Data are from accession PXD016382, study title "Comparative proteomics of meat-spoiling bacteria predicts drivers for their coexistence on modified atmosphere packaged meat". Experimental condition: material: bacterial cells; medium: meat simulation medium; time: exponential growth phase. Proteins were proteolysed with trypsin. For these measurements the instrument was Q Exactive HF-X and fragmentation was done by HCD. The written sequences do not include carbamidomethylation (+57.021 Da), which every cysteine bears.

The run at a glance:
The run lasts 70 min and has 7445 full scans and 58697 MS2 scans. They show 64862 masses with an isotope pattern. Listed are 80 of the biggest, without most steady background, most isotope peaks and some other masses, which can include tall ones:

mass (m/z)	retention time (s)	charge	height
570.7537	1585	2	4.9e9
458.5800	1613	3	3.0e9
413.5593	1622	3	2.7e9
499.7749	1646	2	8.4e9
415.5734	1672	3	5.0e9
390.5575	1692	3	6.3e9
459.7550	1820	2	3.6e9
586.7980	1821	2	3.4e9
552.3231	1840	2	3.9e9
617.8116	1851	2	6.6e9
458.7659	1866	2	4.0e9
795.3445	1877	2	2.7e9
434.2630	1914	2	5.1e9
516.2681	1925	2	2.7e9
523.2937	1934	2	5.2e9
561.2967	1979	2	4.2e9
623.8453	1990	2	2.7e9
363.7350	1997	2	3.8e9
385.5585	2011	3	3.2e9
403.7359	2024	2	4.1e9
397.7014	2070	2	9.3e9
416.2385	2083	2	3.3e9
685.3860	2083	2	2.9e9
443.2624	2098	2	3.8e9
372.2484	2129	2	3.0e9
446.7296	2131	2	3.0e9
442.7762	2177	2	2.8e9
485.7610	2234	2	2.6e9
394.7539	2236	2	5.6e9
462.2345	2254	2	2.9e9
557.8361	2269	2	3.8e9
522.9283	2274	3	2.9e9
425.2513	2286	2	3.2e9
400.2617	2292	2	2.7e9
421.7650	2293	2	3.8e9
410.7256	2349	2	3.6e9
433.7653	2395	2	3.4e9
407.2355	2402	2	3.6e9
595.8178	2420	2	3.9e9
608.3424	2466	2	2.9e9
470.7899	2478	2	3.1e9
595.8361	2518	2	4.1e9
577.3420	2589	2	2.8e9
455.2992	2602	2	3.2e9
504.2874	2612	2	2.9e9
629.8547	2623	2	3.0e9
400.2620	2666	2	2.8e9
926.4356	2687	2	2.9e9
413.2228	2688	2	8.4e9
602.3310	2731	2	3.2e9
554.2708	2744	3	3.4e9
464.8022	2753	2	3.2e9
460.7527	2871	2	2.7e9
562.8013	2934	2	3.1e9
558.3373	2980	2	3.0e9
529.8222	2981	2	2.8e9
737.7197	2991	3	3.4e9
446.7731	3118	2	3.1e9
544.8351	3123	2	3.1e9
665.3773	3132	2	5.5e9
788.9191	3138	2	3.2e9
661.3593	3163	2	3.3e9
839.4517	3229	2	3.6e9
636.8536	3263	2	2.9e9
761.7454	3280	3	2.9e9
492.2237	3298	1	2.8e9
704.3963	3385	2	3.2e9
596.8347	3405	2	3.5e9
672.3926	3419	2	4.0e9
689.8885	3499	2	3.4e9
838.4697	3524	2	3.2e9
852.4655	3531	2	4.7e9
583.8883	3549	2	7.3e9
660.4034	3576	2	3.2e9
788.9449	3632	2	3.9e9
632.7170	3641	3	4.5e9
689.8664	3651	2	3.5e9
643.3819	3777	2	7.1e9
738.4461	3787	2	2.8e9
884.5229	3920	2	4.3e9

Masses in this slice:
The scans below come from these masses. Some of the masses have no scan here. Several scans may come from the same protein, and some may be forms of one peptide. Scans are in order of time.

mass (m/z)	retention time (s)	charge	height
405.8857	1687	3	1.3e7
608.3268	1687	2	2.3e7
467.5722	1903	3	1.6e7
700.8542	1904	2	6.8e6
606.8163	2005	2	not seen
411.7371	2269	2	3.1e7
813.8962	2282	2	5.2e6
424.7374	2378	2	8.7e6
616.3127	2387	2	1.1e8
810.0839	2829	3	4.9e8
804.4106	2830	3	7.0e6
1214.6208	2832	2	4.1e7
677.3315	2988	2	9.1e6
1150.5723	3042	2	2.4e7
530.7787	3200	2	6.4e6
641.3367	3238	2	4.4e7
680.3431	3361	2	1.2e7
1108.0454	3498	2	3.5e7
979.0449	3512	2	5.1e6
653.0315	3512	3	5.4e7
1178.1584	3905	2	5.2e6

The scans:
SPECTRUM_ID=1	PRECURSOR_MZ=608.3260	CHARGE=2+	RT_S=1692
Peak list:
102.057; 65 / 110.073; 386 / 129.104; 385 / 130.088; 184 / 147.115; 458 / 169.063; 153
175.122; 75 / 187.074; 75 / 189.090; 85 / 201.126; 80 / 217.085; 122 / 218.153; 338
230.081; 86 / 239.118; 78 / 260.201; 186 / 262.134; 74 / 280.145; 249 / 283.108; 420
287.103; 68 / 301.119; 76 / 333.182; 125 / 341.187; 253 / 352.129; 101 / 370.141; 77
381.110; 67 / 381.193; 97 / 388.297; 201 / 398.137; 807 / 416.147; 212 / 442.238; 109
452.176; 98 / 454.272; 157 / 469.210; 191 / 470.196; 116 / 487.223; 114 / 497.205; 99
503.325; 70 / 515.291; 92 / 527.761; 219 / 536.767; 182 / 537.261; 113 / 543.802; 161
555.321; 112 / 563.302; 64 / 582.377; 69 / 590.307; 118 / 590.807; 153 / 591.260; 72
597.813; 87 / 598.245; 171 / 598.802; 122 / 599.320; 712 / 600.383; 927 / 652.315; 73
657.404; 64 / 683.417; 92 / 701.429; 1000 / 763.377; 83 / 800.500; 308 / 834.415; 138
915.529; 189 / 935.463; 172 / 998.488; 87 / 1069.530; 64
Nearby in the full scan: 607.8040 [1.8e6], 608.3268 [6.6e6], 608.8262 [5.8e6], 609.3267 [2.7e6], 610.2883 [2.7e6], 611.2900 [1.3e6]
Proposed sequence: EGNDVTPDKLK
Assignment confidence: near certain
From: UPF0291 protein BTBSAS_100005 (BTBSAS_100005, A0A1D2LT98)
Ion assignments: y1 147.115, y2 260.201, y3 388.297, y4 503.325, y5 600.383, y6 701.429, y7 800.500, y8 915.529, y9^2 515.291, y10^2 543.802, b2 187.074, b3 301.119, b4 416.147, b10 1069.530, y1-18 129.104, y1-17 130.088, y6-18 683.417, b2-18 169.063, b3-18 283.108, b4-18 398.137, b5-18 497.205, a1 102.057, parent-18^2 599.320, internal-VT 201.126, internal-ND 230.081, internal-GND 287.103, internal-PDK 341.187, internal-TPDK 442.238, internal-PDKL 454.272
Another precursor seems to contribute: AAHTAAEMVDAK [z=2] - y2 218.153, b3 280.145, y3 333.182, b4 381.193, b7 652.315, y7 763.377, y8 834.415, y9 935.463

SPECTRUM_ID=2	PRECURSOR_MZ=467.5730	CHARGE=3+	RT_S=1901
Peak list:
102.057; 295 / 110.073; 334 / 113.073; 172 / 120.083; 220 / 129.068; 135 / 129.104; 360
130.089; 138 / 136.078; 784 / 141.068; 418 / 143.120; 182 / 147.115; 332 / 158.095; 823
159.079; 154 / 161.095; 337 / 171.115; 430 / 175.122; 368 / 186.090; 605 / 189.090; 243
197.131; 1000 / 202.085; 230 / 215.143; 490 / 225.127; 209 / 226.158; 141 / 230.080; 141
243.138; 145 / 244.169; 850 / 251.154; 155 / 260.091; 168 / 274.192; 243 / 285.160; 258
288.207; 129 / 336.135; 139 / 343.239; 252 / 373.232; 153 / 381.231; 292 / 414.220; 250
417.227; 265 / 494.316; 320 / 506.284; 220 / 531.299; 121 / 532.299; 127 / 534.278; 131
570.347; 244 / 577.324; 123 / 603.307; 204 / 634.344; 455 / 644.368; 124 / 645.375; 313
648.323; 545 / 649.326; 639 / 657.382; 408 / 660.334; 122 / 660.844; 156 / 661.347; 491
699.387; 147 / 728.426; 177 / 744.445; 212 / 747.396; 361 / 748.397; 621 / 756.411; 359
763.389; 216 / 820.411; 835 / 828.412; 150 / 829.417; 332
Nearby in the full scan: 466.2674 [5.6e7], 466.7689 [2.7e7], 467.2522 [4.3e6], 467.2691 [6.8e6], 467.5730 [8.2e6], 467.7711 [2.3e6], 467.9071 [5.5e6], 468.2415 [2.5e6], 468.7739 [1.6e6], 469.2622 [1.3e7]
Proposed sequence: ELSNDNAYIHPK
Assignment confidence: near certain
From: DNA-binding response regulator (CNY62_07035, A0A1D2LSY2)
Ion assignments: y1 147.115, y2 244.169, y3 381.231, y4 494.316, y5 657.382, y6 728.426, b2 243.138, y1-18 129.104, y1-17 130.089, y2-18 226.158, b2-18 225.127, a1 102.057, a2 215.143, internal-YIH 414.220, imm H 110.073, imm Y 136.078

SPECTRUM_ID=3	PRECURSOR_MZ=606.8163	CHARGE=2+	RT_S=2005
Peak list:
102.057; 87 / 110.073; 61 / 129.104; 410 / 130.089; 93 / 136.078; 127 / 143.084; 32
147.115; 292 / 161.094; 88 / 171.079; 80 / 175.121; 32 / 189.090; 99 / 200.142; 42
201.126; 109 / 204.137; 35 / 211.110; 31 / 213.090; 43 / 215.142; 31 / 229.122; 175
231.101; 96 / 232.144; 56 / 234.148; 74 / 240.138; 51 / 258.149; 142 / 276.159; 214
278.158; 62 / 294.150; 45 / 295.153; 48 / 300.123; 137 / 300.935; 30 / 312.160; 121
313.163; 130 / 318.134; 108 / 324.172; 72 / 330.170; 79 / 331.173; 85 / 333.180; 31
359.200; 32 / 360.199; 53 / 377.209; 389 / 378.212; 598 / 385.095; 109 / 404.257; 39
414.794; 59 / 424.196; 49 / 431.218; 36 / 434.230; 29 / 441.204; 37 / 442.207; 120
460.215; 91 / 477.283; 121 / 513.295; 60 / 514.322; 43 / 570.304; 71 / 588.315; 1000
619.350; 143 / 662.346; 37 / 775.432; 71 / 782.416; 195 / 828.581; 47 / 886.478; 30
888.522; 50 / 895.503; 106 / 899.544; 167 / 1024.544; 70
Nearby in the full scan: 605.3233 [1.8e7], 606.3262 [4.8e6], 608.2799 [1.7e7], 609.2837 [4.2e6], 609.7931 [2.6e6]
Proposed sequence: TSELYSQAVSK
Assignment confidence: near certain
From: Small ribosomal subunit protein bS20 (rpsT, A0A1D2LFN6)
Ion assignments: y1 147.115, y2 234.148, y4 404.257, y6 619.350, y7 782.416, y8 895.503, y9 1024.544, b2 189.090, b3 318.134, b4 431.218, y1-18 129.104, y1-17 130.089, y5-17^2 258.149, b2-18 171.079, b3-18 300.123, a2 161.094, internal-SEL-18 312.160, internal-SEL 330.170, imm E 102.057, imm Y 136.078

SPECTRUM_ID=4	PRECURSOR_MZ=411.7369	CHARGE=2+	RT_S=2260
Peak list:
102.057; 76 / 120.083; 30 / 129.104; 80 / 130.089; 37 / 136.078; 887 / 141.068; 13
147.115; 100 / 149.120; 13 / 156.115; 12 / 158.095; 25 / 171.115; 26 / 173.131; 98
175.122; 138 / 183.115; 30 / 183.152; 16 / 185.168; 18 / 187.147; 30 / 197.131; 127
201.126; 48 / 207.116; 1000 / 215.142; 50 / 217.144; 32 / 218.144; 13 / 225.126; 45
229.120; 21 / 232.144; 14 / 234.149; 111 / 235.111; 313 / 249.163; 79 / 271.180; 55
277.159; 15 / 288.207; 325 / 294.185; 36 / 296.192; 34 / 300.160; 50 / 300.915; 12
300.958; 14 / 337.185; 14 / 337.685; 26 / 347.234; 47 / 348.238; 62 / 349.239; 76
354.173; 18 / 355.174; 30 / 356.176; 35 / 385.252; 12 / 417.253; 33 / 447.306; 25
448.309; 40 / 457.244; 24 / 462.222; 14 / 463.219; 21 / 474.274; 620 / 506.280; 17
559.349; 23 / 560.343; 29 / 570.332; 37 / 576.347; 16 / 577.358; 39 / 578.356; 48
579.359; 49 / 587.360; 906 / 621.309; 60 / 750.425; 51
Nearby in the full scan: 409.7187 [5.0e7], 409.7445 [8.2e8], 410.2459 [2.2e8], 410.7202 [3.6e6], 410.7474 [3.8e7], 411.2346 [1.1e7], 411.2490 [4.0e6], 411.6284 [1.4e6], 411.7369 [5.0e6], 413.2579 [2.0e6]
Proposed sequence: AYLGEIR picked at isotope +1
Assignment confidence: near certain
From: UPF0291 protein BTBSAS_100005 (BTBSAS_100005, A0A1D2LT98)
Ion assignments: y1 175.122, y2 288.207, y3 417.253, y4 474.274, y5 587.360, y5^2 294.185, y6 750.425, b2 235.111, y1-17 158.095, y2-17 271.180, y4-17 457.244, y5-17 570.332, a2 207.116, internal-LG 171.115, internal-YL-28 249.163, internal-YL 277.159, internal-LGE 300.160, imm E 102.057, imm Y 136.078

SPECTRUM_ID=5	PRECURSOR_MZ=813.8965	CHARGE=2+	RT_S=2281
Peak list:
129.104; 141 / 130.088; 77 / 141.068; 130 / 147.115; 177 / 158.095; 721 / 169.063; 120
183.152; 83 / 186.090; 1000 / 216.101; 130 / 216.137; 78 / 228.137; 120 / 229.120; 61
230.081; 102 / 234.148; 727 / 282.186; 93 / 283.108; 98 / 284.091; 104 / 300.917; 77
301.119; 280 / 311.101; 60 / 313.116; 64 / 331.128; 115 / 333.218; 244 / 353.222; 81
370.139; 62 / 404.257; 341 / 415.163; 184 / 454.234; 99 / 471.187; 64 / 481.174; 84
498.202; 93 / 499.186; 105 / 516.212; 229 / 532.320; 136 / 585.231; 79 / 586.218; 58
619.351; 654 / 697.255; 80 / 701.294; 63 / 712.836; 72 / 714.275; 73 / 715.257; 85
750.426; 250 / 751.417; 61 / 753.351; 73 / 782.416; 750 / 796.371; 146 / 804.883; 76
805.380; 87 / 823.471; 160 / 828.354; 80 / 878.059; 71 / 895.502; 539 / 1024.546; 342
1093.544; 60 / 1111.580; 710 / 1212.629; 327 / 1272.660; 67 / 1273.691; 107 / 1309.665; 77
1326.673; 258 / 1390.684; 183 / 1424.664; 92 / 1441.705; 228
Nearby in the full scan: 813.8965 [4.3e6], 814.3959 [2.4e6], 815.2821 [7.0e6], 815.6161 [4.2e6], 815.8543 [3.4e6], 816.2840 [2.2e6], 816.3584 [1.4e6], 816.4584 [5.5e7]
Against scan 3, this peptide measures about 414.16 Da heavier. Recurring here: that scan's y1, y2, y4, y6, y7, y8 and y9.
Proposed sequence: NADNTSELYSQAVSK
Assignment confidence: near certain
From: Small ribosomal subunit protein bS20 (rpsT, A0A1D2LFN6)
Ion assignments: y1 147.115, y2 234.148, y3 333.218, y4 404.257, y5 532.320, y6 619.351, y7 782.416, y8 895.502, y9 1024.546, y10 1111.580, y11 1212.629, y12 1326.673, y13 1441.705, b2 186.090, b3 301.119, b4 415.163, b5 516.212, y1-18 129.104, y1-17 130.088, y2-18 216.137, y13-17 1424.664, y13-17^2 712.836, b2-17 169.063, b3-18 283.108, b3-17 284.091, b5-18 498.202, b5-17 499.186, b6-18 585.231, b6-17 586.218, b7-18 714.275, b7-17 715.257, b8-17 828.354, a2 158.095, parent-18^2 804.883, parent-17^2 805.380, internal-NT 216.101, internal-DN 230.081, internal-DNT 331.128

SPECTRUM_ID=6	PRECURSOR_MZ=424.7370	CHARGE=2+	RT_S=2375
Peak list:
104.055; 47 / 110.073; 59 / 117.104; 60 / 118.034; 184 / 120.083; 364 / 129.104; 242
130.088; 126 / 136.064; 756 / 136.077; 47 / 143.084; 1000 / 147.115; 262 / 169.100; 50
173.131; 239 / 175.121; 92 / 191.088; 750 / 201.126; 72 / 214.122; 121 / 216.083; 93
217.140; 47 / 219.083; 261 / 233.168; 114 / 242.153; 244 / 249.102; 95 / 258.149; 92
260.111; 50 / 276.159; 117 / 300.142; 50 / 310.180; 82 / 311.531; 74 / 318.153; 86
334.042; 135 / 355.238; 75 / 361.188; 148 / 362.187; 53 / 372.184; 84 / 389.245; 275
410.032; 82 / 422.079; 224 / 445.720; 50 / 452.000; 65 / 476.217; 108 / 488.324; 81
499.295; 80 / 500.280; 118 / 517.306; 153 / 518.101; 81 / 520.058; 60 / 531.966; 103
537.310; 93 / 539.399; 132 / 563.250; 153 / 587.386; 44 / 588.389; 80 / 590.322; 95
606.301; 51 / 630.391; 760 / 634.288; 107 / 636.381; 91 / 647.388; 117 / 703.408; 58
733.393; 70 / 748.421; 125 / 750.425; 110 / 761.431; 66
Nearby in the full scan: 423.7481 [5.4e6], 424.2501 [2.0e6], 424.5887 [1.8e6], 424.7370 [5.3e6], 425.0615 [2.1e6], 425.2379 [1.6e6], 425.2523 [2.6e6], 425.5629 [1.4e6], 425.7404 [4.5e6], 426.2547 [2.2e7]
Proposed sequence: SMLQLEK
Assignment confidence: near certain
From: Insulinase family protein (CNY62_00030, A0A1D2LYC4)
Ion assignments: y1 147.115, y2 276.159, y3 389.245, y4 517.306, y5 630.391, y6 761.431, b2 219.083, y1-18 129.104, y1-17 130.088, y2-18 258.149, y4-18 499.295, y4-17 500.280, a2 191.088, internal-LQL 355.238, imm M 104.055

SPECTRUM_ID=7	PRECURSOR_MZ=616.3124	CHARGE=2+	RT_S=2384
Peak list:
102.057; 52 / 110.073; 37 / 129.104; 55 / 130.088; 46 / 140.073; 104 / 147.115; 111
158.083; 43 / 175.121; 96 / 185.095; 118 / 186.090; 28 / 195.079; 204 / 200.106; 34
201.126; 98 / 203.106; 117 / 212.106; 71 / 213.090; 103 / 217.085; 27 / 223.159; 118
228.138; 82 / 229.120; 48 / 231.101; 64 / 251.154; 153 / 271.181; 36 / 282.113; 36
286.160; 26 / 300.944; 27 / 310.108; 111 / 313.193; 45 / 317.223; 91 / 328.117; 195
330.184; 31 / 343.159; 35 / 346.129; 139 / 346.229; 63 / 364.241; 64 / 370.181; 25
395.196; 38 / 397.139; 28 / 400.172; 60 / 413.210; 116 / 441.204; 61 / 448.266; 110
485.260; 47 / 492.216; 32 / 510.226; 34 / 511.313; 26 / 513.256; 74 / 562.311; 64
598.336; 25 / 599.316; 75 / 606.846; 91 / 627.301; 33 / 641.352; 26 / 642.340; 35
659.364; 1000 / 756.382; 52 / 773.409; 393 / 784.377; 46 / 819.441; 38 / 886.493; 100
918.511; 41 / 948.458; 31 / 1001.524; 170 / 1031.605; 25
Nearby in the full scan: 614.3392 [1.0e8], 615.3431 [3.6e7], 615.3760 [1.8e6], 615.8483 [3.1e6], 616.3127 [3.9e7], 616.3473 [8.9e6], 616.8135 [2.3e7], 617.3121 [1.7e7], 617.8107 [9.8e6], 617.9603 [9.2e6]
Proposed sequence: ETDLNPNMGIK
Assignment confidence: near certain
From: DUF2653 domain-containing protein (BTBSAS_40068, A0A2X0QK04)
Ion assignments: y1 147.115, y3 317.223, y4 448.266, y5 562.311, y6 659.364, y6^2 330.184, y7 773.409, y8 886.493, y9 1001.524, b2 231.101, b3 346.129, y1-18 129.104, y1-17 130.088, y6-17 642.340, y7-17 756.382, b2-18 213.090, b3-18 328.117, b4-18 441.204, a1 102.057, a2 203.106, internal-DL-28 201.126, internal-NP 212.106, internal-TD 217.085, internal-LN 228.138, internal-DL 229.120, internal-PNMG 400.172, internal-PNMGI 513.256

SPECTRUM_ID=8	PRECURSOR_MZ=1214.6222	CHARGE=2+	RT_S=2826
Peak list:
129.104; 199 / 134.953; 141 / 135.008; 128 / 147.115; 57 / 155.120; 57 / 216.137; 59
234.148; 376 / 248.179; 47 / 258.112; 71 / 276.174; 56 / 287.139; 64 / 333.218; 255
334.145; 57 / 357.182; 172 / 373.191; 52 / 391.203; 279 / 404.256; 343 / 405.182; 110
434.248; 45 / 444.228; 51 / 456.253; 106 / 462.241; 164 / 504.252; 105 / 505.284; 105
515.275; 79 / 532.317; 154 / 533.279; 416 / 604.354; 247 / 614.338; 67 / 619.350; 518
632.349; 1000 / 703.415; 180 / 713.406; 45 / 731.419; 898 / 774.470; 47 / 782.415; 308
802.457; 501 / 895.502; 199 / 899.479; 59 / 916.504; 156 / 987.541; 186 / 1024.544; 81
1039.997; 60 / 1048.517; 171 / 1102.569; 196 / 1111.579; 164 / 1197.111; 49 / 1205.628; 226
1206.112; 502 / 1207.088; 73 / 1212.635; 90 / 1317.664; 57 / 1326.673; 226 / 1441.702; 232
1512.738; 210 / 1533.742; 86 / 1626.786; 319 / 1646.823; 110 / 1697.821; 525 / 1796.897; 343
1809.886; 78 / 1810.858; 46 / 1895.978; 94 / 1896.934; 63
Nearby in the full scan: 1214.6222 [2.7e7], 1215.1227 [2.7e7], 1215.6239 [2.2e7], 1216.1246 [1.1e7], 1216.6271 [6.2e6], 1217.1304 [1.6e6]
Compared with scan 5, this peptide measures about 801.45 Da heavier. Recurring here: that scan's y6, y7, y8, y9, y10, y11, y12 and y13. Shifted by that mass: that scan's b2 to 987.541 (b10 here), b3 to 1102.569 (b11 here), b5 to 1317.664 (b13 here).
Proposed sequence: KFDAAVVANADNTSELYSQAVSK
Assignment confidence: near certain
From: Small ribosomal subunit protein bS20 (rpsT, A0A1D2LFN6)
Ion assignments: y1 147.115, y2 234.148, y3 333.218, y4 404.256, y5 532.317, y6 619.350, y7 782.415, y8 895.502, y9 1024.544, y10 1111.579, y11 1212.635, y12 1326.673, y13 1441.702, y14 1512.738, y15 1626.786, y16 1697.821, y17 1796.897, y18 1895.978, b2 276.174, b3 391.203, b4 462.241, b5 533.279, b6 632.349, b7 731.419, b8 802.457, b9 916.504, b10 987.541, b11 1102.569, b13 1317.664, b15 1533.742, b16 1646.823, b17 1809.886, b18 1896.934, b20^2 1048.517, y1-18 129.104, y2-18 216.137, b3-18 373.191, b4-18 444.228, b6-18 614.338, b7-18 713.406, b9-17 899.479, b20-17^2 1039.997, a2 248.179, a4 434.248, a5 505.284, a6 604.354, parent-17^2 1206.112, internal-DAA 258.112, internal-SQA 287.139, internal-FDA 334.145, internal-DAAV 357.182, internal-FDAA 405.182

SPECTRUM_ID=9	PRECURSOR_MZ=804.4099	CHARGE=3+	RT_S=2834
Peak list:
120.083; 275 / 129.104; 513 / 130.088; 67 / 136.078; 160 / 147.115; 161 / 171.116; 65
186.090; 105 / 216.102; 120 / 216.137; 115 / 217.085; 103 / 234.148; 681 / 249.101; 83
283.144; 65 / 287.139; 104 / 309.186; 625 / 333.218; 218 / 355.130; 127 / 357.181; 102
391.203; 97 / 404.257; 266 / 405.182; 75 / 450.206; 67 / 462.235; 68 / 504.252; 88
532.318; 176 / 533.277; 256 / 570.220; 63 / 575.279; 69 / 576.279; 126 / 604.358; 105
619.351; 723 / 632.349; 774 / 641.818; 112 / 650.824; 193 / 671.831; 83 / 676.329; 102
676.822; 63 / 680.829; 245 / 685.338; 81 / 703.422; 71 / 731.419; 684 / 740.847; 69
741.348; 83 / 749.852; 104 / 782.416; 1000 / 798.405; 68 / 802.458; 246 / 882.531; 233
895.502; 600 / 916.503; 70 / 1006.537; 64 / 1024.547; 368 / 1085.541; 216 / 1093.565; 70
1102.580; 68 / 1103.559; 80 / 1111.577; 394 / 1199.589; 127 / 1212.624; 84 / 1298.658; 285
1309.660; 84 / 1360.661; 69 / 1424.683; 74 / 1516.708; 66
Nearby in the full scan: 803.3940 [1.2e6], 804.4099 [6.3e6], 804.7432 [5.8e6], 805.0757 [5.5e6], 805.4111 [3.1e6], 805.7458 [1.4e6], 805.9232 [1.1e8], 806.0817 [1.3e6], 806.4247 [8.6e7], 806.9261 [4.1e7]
Relative to scan 8, this peptide measures about 17.02 Da lighter. The peaks in common include scan 8's y4, y5, y6, y7, y8, y9, y10 and y11. Shifted by that mass: that scan's b15 to 1516.708, y13 to 1424.683.
Proposed sequence: KFDAAVVANADN[-17.0265]TSELYSQAVSK
Assignment confidence: likely
Other candidates: KFDAAVVAN[-17.0265]ADNTSELYSQAVSK - long shot
From: Small ribosomal subunit protein bS20 (rpsT, A0A1D2LFN6), if the peptide is right
Ion assignments, taking the likeliest candidate: y1 147.115, y2 234.148, y3 333.218, y4 404.257, y5 532.318, y6 619.351, y7 782.416, y8 895.502, y9 1024.547, y10 1111.577, y11 1212.624, y13 1424.683, b3 391.203, b5 533.277, b6 632.349, b7 731.419, b8 802.458, b9 916.503, b12 1199.589, b13^2 650.824, b15 1516.708, y1-18 129.104, y1-17 130.088, y2-18 216.137, y9-18 1006.537, y10-18 1093.565, b11-17 1085.541, b13-18^2 641.818, b14-18^2 685.338, b15-18^2 749.852, a6 604.358, a7 703.422, parent-18^3 798.405, internal-AV 171.116, internal-AN 186.090, internal-SQ 216.102, internal-SE 217.085, internal-SQA 287.139, internal-DAAV 357.181, internal-FDAA 405.182, internal-YSQA 450.206, imm F 120.083, imm Y 136.078

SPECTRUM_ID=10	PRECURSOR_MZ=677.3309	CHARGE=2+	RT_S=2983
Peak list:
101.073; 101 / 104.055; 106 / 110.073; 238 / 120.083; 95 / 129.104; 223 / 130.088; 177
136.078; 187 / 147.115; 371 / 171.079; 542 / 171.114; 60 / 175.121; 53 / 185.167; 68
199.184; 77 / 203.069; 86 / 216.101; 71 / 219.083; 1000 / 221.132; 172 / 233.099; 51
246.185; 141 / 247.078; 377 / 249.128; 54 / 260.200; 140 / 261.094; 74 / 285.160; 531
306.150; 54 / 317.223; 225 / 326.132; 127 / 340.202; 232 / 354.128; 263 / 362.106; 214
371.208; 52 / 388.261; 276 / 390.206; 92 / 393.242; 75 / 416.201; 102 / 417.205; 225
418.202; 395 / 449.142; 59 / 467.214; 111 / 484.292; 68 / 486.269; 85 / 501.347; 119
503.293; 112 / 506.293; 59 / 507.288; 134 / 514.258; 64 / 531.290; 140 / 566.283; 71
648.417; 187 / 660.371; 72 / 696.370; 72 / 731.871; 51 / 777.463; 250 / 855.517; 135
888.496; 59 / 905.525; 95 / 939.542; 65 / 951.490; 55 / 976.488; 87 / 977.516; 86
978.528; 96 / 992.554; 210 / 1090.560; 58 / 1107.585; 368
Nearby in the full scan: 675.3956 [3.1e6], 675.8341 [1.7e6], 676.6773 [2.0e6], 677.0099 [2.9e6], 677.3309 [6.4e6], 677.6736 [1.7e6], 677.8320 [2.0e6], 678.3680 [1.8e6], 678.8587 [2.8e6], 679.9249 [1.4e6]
Proposed sequence: DMDSQEFIAAVK
Assignment confidence: near certain
From: DNA-binding response regulator (CNY62_07035, A0A1D2LSY2)
Ion assignments: y1 147.115, y2 246.185, y3 317.223, y4 388.261, y5 501.347, y6 648.417, y7 777.463, y8 905.525, y9 992.554, y10 1107.585, b2 247.078, b3 362.106, b4 449.142, y1-18 129.104, y1-17 130.088, y8-17 888.496, y10-17 1090.560, a2 219.083, internal-AV 171.114, internal-DS 203.069, internal-SQ 216.101, internal-EFI 390.206, imm Q 101.073, imm M 104.055, imm F 120.083

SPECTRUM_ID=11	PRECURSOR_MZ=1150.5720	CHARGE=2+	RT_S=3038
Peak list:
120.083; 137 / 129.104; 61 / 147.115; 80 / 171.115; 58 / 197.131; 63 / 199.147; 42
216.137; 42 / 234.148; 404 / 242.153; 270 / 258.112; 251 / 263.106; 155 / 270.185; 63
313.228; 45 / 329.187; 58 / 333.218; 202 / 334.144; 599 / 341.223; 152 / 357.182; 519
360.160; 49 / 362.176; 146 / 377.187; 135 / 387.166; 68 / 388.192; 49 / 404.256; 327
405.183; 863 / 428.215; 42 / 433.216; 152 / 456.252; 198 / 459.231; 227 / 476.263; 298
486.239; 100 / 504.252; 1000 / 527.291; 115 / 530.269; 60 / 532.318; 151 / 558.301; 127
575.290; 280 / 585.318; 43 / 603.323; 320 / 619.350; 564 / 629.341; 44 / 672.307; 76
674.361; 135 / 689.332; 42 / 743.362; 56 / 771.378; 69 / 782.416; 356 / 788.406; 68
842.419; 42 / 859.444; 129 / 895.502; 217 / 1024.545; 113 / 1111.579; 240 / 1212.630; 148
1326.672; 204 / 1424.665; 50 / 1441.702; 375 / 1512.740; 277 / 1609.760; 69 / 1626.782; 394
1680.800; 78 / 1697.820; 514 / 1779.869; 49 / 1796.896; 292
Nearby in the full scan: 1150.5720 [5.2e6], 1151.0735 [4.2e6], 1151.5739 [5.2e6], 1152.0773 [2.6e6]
Against scan 8, the neutral mass is about 128.10 Da lighter. The peaks in common include that scan's y10, y11, y12, y13, y14, y15, y16 and y17. Moved by the same mass: that scan's b3 to 263.106 (b2 here), b4 to 334.144 (b3 here), b5 to 405.183 (b4 here), b6 to 504.252 (b5 here), b7 to 603.323 (b6 here).
Proposed sequence: FDAAVVANADNTSELYSQAVSK
Assignment confidence: near certain
From: Small ribosomal subunit protein bS20 (rpsT, A0A1D2LFN6)
Ion assignments: y1 147.115, y2 234.148, y3 333.218, y4 404.256, y5 532.318, y6 619.350, y7 782.416, y8 895.502, y9 1024.545, y10 1111.579, y11 1212.630, y12 1326.672, y13 1441.702, y14 1512.740, y15 1626.782, y16 1697.820, y17 1796.896, b2 263.106, b3 334.144, b4 405.183, b5 504.252, b6 603.323, b7 674.361, b8 788.406, b9 859.444, y1-18 129.104, y2-18 216.137, y13-17 1424.665, y15-17 1609.760, y16-17 1680.800, y17-17 1779.869, b5-18 486.239, b6-18 585.318, b8-17 771.378, b9-17 842.419, a4 377.187, internal-AV 171.115, internal-VV 199.147, internal-AAV 242.153, internal-DAA 258.112, internal-AVV 270.185, internal-AAVV 341.223, internal-DAAV 357.182, imm F 120.083

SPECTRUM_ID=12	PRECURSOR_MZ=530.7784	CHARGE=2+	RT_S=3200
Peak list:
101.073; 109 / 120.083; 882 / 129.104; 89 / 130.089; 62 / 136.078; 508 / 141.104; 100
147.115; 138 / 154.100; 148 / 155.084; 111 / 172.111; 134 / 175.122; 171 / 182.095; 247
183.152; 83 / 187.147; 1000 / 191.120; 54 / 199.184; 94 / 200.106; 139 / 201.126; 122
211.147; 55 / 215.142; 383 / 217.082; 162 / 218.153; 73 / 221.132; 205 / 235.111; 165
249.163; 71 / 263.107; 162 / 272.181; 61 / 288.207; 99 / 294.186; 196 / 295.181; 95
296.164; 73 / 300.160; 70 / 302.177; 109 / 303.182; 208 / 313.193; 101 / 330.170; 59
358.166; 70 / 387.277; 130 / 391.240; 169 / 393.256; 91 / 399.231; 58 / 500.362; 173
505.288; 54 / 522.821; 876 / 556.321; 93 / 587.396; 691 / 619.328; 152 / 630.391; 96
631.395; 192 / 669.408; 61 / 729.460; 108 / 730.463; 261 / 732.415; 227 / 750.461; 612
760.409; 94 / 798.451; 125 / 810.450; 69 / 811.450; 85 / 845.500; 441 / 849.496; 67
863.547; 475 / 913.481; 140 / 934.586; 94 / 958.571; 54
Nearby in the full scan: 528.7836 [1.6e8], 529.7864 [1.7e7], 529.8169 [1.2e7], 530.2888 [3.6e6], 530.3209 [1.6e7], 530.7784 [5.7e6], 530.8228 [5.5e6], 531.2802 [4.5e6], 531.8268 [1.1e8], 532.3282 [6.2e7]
Proposed sequence: FDELYVFK
Assignment confidence: near certain
From: Uncharacterized protein (BTBSAS_80040, A0A2X0QH18)
Ion assignments: y1 147.115, y2 294.186, y3 393.256, y4 556.321, y5 669.408, y6 798.451, y7 913.481, b2 263.107, y1-18 129.104, y1-17 130.089, a2 235.111, internal-DEL 358.166, imm F 120.083, imm Y 136.078

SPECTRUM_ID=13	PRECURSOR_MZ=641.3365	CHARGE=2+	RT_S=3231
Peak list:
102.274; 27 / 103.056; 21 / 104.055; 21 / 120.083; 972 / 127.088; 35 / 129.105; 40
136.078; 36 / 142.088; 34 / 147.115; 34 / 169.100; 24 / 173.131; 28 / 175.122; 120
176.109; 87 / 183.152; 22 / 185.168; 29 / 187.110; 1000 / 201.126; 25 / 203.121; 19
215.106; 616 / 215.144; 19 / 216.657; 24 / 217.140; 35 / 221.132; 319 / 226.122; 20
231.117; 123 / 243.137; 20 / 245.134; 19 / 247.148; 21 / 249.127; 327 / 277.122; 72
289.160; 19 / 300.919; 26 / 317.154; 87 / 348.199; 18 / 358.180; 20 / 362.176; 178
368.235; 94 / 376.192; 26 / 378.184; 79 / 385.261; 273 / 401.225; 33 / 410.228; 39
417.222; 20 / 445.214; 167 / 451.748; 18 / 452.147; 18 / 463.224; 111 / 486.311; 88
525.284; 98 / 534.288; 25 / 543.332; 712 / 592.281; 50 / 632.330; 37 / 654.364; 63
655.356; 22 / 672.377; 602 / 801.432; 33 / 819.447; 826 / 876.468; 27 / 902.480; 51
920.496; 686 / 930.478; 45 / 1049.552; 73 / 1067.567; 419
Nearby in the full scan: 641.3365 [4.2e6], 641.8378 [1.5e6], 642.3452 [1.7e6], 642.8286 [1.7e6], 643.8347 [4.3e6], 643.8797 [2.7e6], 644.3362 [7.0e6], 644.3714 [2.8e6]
Proposed sequence: DVFTFEGTPIR
Assignment confidence: near certain
From: GTPase Der (der, A0A1D2JX04)
Ion assignments: y1 175.122, y3 385.261, y4 486.311, y5 543.332, y6 672.377, y7 819.447, y7^2 410.228, y8 920.496, y9 1067.567, y9^2 534.288, b2 215.106, b3 362.176, b4 463.224, y3-17 368.235, y6-18 654.364, y6-17 655.356, y7-18 801.432, y7-18^2 401.225, y8-18 902.480, y8-18^2 451.748, y9-18 1049.552, y9-18^2 525.284, b4-18 445.214, b5-18 592.281, a2 187.110, parent-18^2 632.330, internal-FT-28 221.132, internal-FT-18 231.117, internal-VF 247.148, internal-FT 249.127, internal-FE 277.122, internal-VFT 348.199, imm F 120.083

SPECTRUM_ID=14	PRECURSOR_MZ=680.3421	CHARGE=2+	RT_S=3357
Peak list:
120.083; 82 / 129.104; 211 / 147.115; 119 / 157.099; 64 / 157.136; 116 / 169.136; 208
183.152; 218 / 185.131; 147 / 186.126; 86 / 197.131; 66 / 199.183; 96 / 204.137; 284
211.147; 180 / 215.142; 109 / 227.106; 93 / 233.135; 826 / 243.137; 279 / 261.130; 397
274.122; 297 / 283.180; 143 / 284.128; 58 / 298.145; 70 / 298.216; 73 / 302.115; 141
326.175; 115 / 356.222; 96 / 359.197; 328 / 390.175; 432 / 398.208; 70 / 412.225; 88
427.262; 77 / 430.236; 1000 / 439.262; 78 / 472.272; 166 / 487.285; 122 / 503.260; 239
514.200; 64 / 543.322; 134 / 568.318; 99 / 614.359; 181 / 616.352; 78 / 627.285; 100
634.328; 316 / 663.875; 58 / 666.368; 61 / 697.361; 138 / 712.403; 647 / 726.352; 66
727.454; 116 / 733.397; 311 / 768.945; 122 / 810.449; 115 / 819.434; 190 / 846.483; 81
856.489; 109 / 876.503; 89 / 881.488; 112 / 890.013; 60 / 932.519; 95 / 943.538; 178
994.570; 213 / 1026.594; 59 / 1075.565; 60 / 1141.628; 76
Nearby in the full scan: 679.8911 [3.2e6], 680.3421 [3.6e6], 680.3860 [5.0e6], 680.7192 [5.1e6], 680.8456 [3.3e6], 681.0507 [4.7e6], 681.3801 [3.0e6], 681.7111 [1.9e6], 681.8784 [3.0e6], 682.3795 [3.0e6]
Proposed sequence: no peptide assigned

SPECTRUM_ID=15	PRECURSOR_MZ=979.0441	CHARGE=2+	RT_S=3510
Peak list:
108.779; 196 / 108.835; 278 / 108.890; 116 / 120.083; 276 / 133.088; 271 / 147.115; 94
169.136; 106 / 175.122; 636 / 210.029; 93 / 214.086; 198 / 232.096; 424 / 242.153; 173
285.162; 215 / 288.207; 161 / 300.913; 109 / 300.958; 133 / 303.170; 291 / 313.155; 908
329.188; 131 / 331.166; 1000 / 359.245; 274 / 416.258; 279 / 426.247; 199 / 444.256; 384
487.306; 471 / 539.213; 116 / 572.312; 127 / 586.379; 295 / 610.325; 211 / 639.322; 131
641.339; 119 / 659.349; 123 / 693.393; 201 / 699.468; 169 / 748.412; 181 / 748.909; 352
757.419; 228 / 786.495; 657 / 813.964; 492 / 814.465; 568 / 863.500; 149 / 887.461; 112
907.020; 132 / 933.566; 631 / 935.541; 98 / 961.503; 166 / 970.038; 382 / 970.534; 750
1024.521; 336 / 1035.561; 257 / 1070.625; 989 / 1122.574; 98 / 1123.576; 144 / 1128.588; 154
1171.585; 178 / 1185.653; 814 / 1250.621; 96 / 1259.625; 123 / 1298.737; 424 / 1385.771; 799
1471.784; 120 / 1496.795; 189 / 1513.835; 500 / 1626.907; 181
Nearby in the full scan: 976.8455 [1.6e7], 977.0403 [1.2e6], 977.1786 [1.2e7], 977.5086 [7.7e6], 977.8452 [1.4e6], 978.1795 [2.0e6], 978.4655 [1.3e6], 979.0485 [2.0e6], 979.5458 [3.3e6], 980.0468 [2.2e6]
Proposed sequence: SGSVIQSLDHFSLVQAIR
Assignment confidence: near certain
From: DUF2653 domain-containing protein (BTBSAS_40068, A0A2X0QK04)
Ion assignments: y1 175.122, y2 288.207, y3 359.245, y4 487.306, y5 586.379, y6 699.468, y7 786.495, y8 933.566, y9 1070.625, y10 1185.653, y11 1298.737, y12 1385.771, y12^2 693.393, y13 1513.835, y13^2 757.419, y14 1626.907, y14^2 813.964, y15^2 863.500, y16^2 907.020, b3 232.096, b4 331.166, b5 444.256, b6 572.312, b7 659.349, b9 887.461, b10 1024.521, b11 1171.585, y13-17 1496.795, y13-18^2 748.412, y13-17^2 748.909, b3-18 214.086, b4-18 313.155, b7-18 641.339, a4 303.170, a5 416.258, parent-18^2 970.038, parent-17^2 970.534, internal-IQ 242.153, internal-IQS 329.188, imm F 120.083, y14^2 13C 814.465

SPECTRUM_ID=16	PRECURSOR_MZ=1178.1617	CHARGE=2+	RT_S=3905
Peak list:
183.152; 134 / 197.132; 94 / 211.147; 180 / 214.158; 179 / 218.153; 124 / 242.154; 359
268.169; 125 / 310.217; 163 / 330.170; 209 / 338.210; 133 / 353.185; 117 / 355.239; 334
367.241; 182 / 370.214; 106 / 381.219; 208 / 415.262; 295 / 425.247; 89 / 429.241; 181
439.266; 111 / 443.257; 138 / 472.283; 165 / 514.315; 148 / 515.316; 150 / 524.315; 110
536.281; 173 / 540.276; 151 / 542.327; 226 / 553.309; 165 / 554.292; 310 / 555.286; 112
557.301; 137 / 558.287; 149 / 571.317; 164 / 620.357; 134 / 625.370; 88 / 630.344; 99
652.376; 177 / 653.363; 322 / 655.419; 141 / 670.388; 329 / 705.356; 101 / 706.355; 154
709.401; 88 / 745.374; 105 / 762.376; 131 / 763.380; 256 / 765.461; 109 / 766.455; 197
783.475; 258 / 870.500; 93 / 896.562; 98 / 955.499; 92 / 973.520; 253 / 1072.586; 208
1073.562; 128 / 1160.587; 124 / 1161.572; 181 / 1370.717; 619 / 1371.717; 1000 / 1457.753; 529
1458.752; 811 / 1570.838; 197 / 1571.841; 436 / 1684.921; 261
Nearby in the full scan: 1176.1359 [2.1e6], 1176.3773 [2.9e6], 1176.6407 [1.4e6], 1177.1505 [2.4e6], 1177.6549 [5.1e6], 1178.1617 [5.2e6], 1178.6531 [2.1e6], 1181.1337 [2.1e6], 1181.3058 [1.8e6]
Proposed sequence: QLLTDVLLSPLSSNYNTLYAK picked at isotope +2
Assignment confidence: near certain
From: Insulinase family protein (CNY62_00030, A0A1D2LYC4)
Ion assignments: y2 218.153, y3 381.219, y6 709.401, y10 1160.587, y12 1370.717, y13 1457.753, y14 1570.838, b2 242.154, b3 355.239, b5 571.317, b6 670.388, b7 783.475, b8 896.562, b3-17 338.210, b4-17 439.266, b5-18 553.309, b5-17 554.292, b6-18 652.376, b6-17 653.363, b7-18 765.461, b7-17 766.455, a2 214.158, internal-LTD 330.170, internal-LTDV 429.241, internal-LLTD 443.257, y12 13C 1371.717, y13 13C 1458.752, y14 13C 1571.841

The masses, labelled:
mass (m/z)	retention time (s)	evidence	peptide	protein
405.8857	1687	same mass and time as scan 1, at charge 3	EGNDVTPDKLK	UPF0291 protein BTBSAS_100005 (A0A1D2LT98)
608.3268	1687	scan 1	EGNDVTPDKLK	UPF0291 protein BTBSAS_100005 (A0A1D2LT98)
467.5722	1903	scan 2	ELSNDNAYIHPK	DNA-binding response regulator (A0A1D2LSY2)
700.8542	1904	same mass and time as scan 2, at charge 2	ELSNDNAYIHPK	DNA-binding response regulator (A0A1D2LSY2)
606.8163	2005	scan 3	TSELYSQAVSK	rpsT
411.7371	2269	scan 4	AYLGEIR picked at isotope +1	UPF0291 protein BTBSAS_100005 (A0A1D2LT98)
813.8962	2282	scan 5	NADNTSELYSQAVSK	rpsT
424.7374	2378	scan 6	SMLQLEK	Insulinase family protein (A0A1D2LYC4)
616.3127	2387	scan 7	ETDLNPNMGIK	DUF2653 domain-containing protein (A0A2X0QK04)
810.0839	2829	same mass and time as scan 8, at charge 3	KFDAAVVANADNTSELYSQAVSK	rpsT
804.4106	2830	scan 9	KFDAAVVANADN[-17.0265]TSELYSQAVSK (uncertain)	rpsT, if the peptide is right
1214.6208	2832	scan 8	KFDAAVVANADNTSELYSQAVSK	rpsT
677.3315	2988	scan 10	DMDSQEFIAAVK	DNA-binding response regulator (A0A1D2LSY2)
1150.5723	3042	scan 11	FDAAVVANADNTSELYSQAVSK	rpsT
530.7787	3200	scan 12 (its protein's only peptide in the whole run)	FDELYVFK	Uncharacterized protein (A0A2X0QH18) (rests on one peptide)
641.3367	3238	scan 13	DVFTFEGTPIR	der
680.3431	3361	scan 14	unknown	-
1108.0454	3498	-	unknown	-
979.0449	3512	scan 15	SGSVIQSLDHFSLVQAIR	DUF2653 domain-containing protein (A0A2X0QK04)
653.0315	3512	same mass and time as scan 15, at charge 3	SGSVIQSLDHFSLVQAIR	DUF2653 domain-containing protein (A0A2X0QK04)
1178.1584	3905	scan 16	QLLTDVLLSPLSSNYNTLYAK picked at isotope +2	Insulinase family protein (A0A1D2LYC4)

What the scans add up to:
- Scans 1 and 4: 2 peptides of UPF0291 protein BTBSAS_100005 (BTBSAS_100005, A0A1D2LT98). These scans cover residues 34-40 and 56-66 of its 86 residues.
- Scans 2 and 10: 2 peptides of DNA-binding response regulator (CNY62_07035, A0A1D2LSY2). These scans cover residues 106-129 of its 226 residues.
- Scans 3, 5, 8 and 11: 4 peptides of Small ribosomal subunit protein bS20 (rpsT, A0A1D2LFN6). These scans cover residues 34-56 of its 84 residues. Scan 9 may belong here too.
- Scans 6 and 16: 2 peptides of Insulinase family protein (CNY62_00030, A0A1D2LYC4). These scans cover residues 198-204 and 265-285 of its 409 residues.
- Scans 7 and 15: 2 peptides of DUF2653 domain-containing protein (BTBSAS_40068, A0A2X0QK04). These scans cover residues 237-254 and 260-270 of its 284 residues.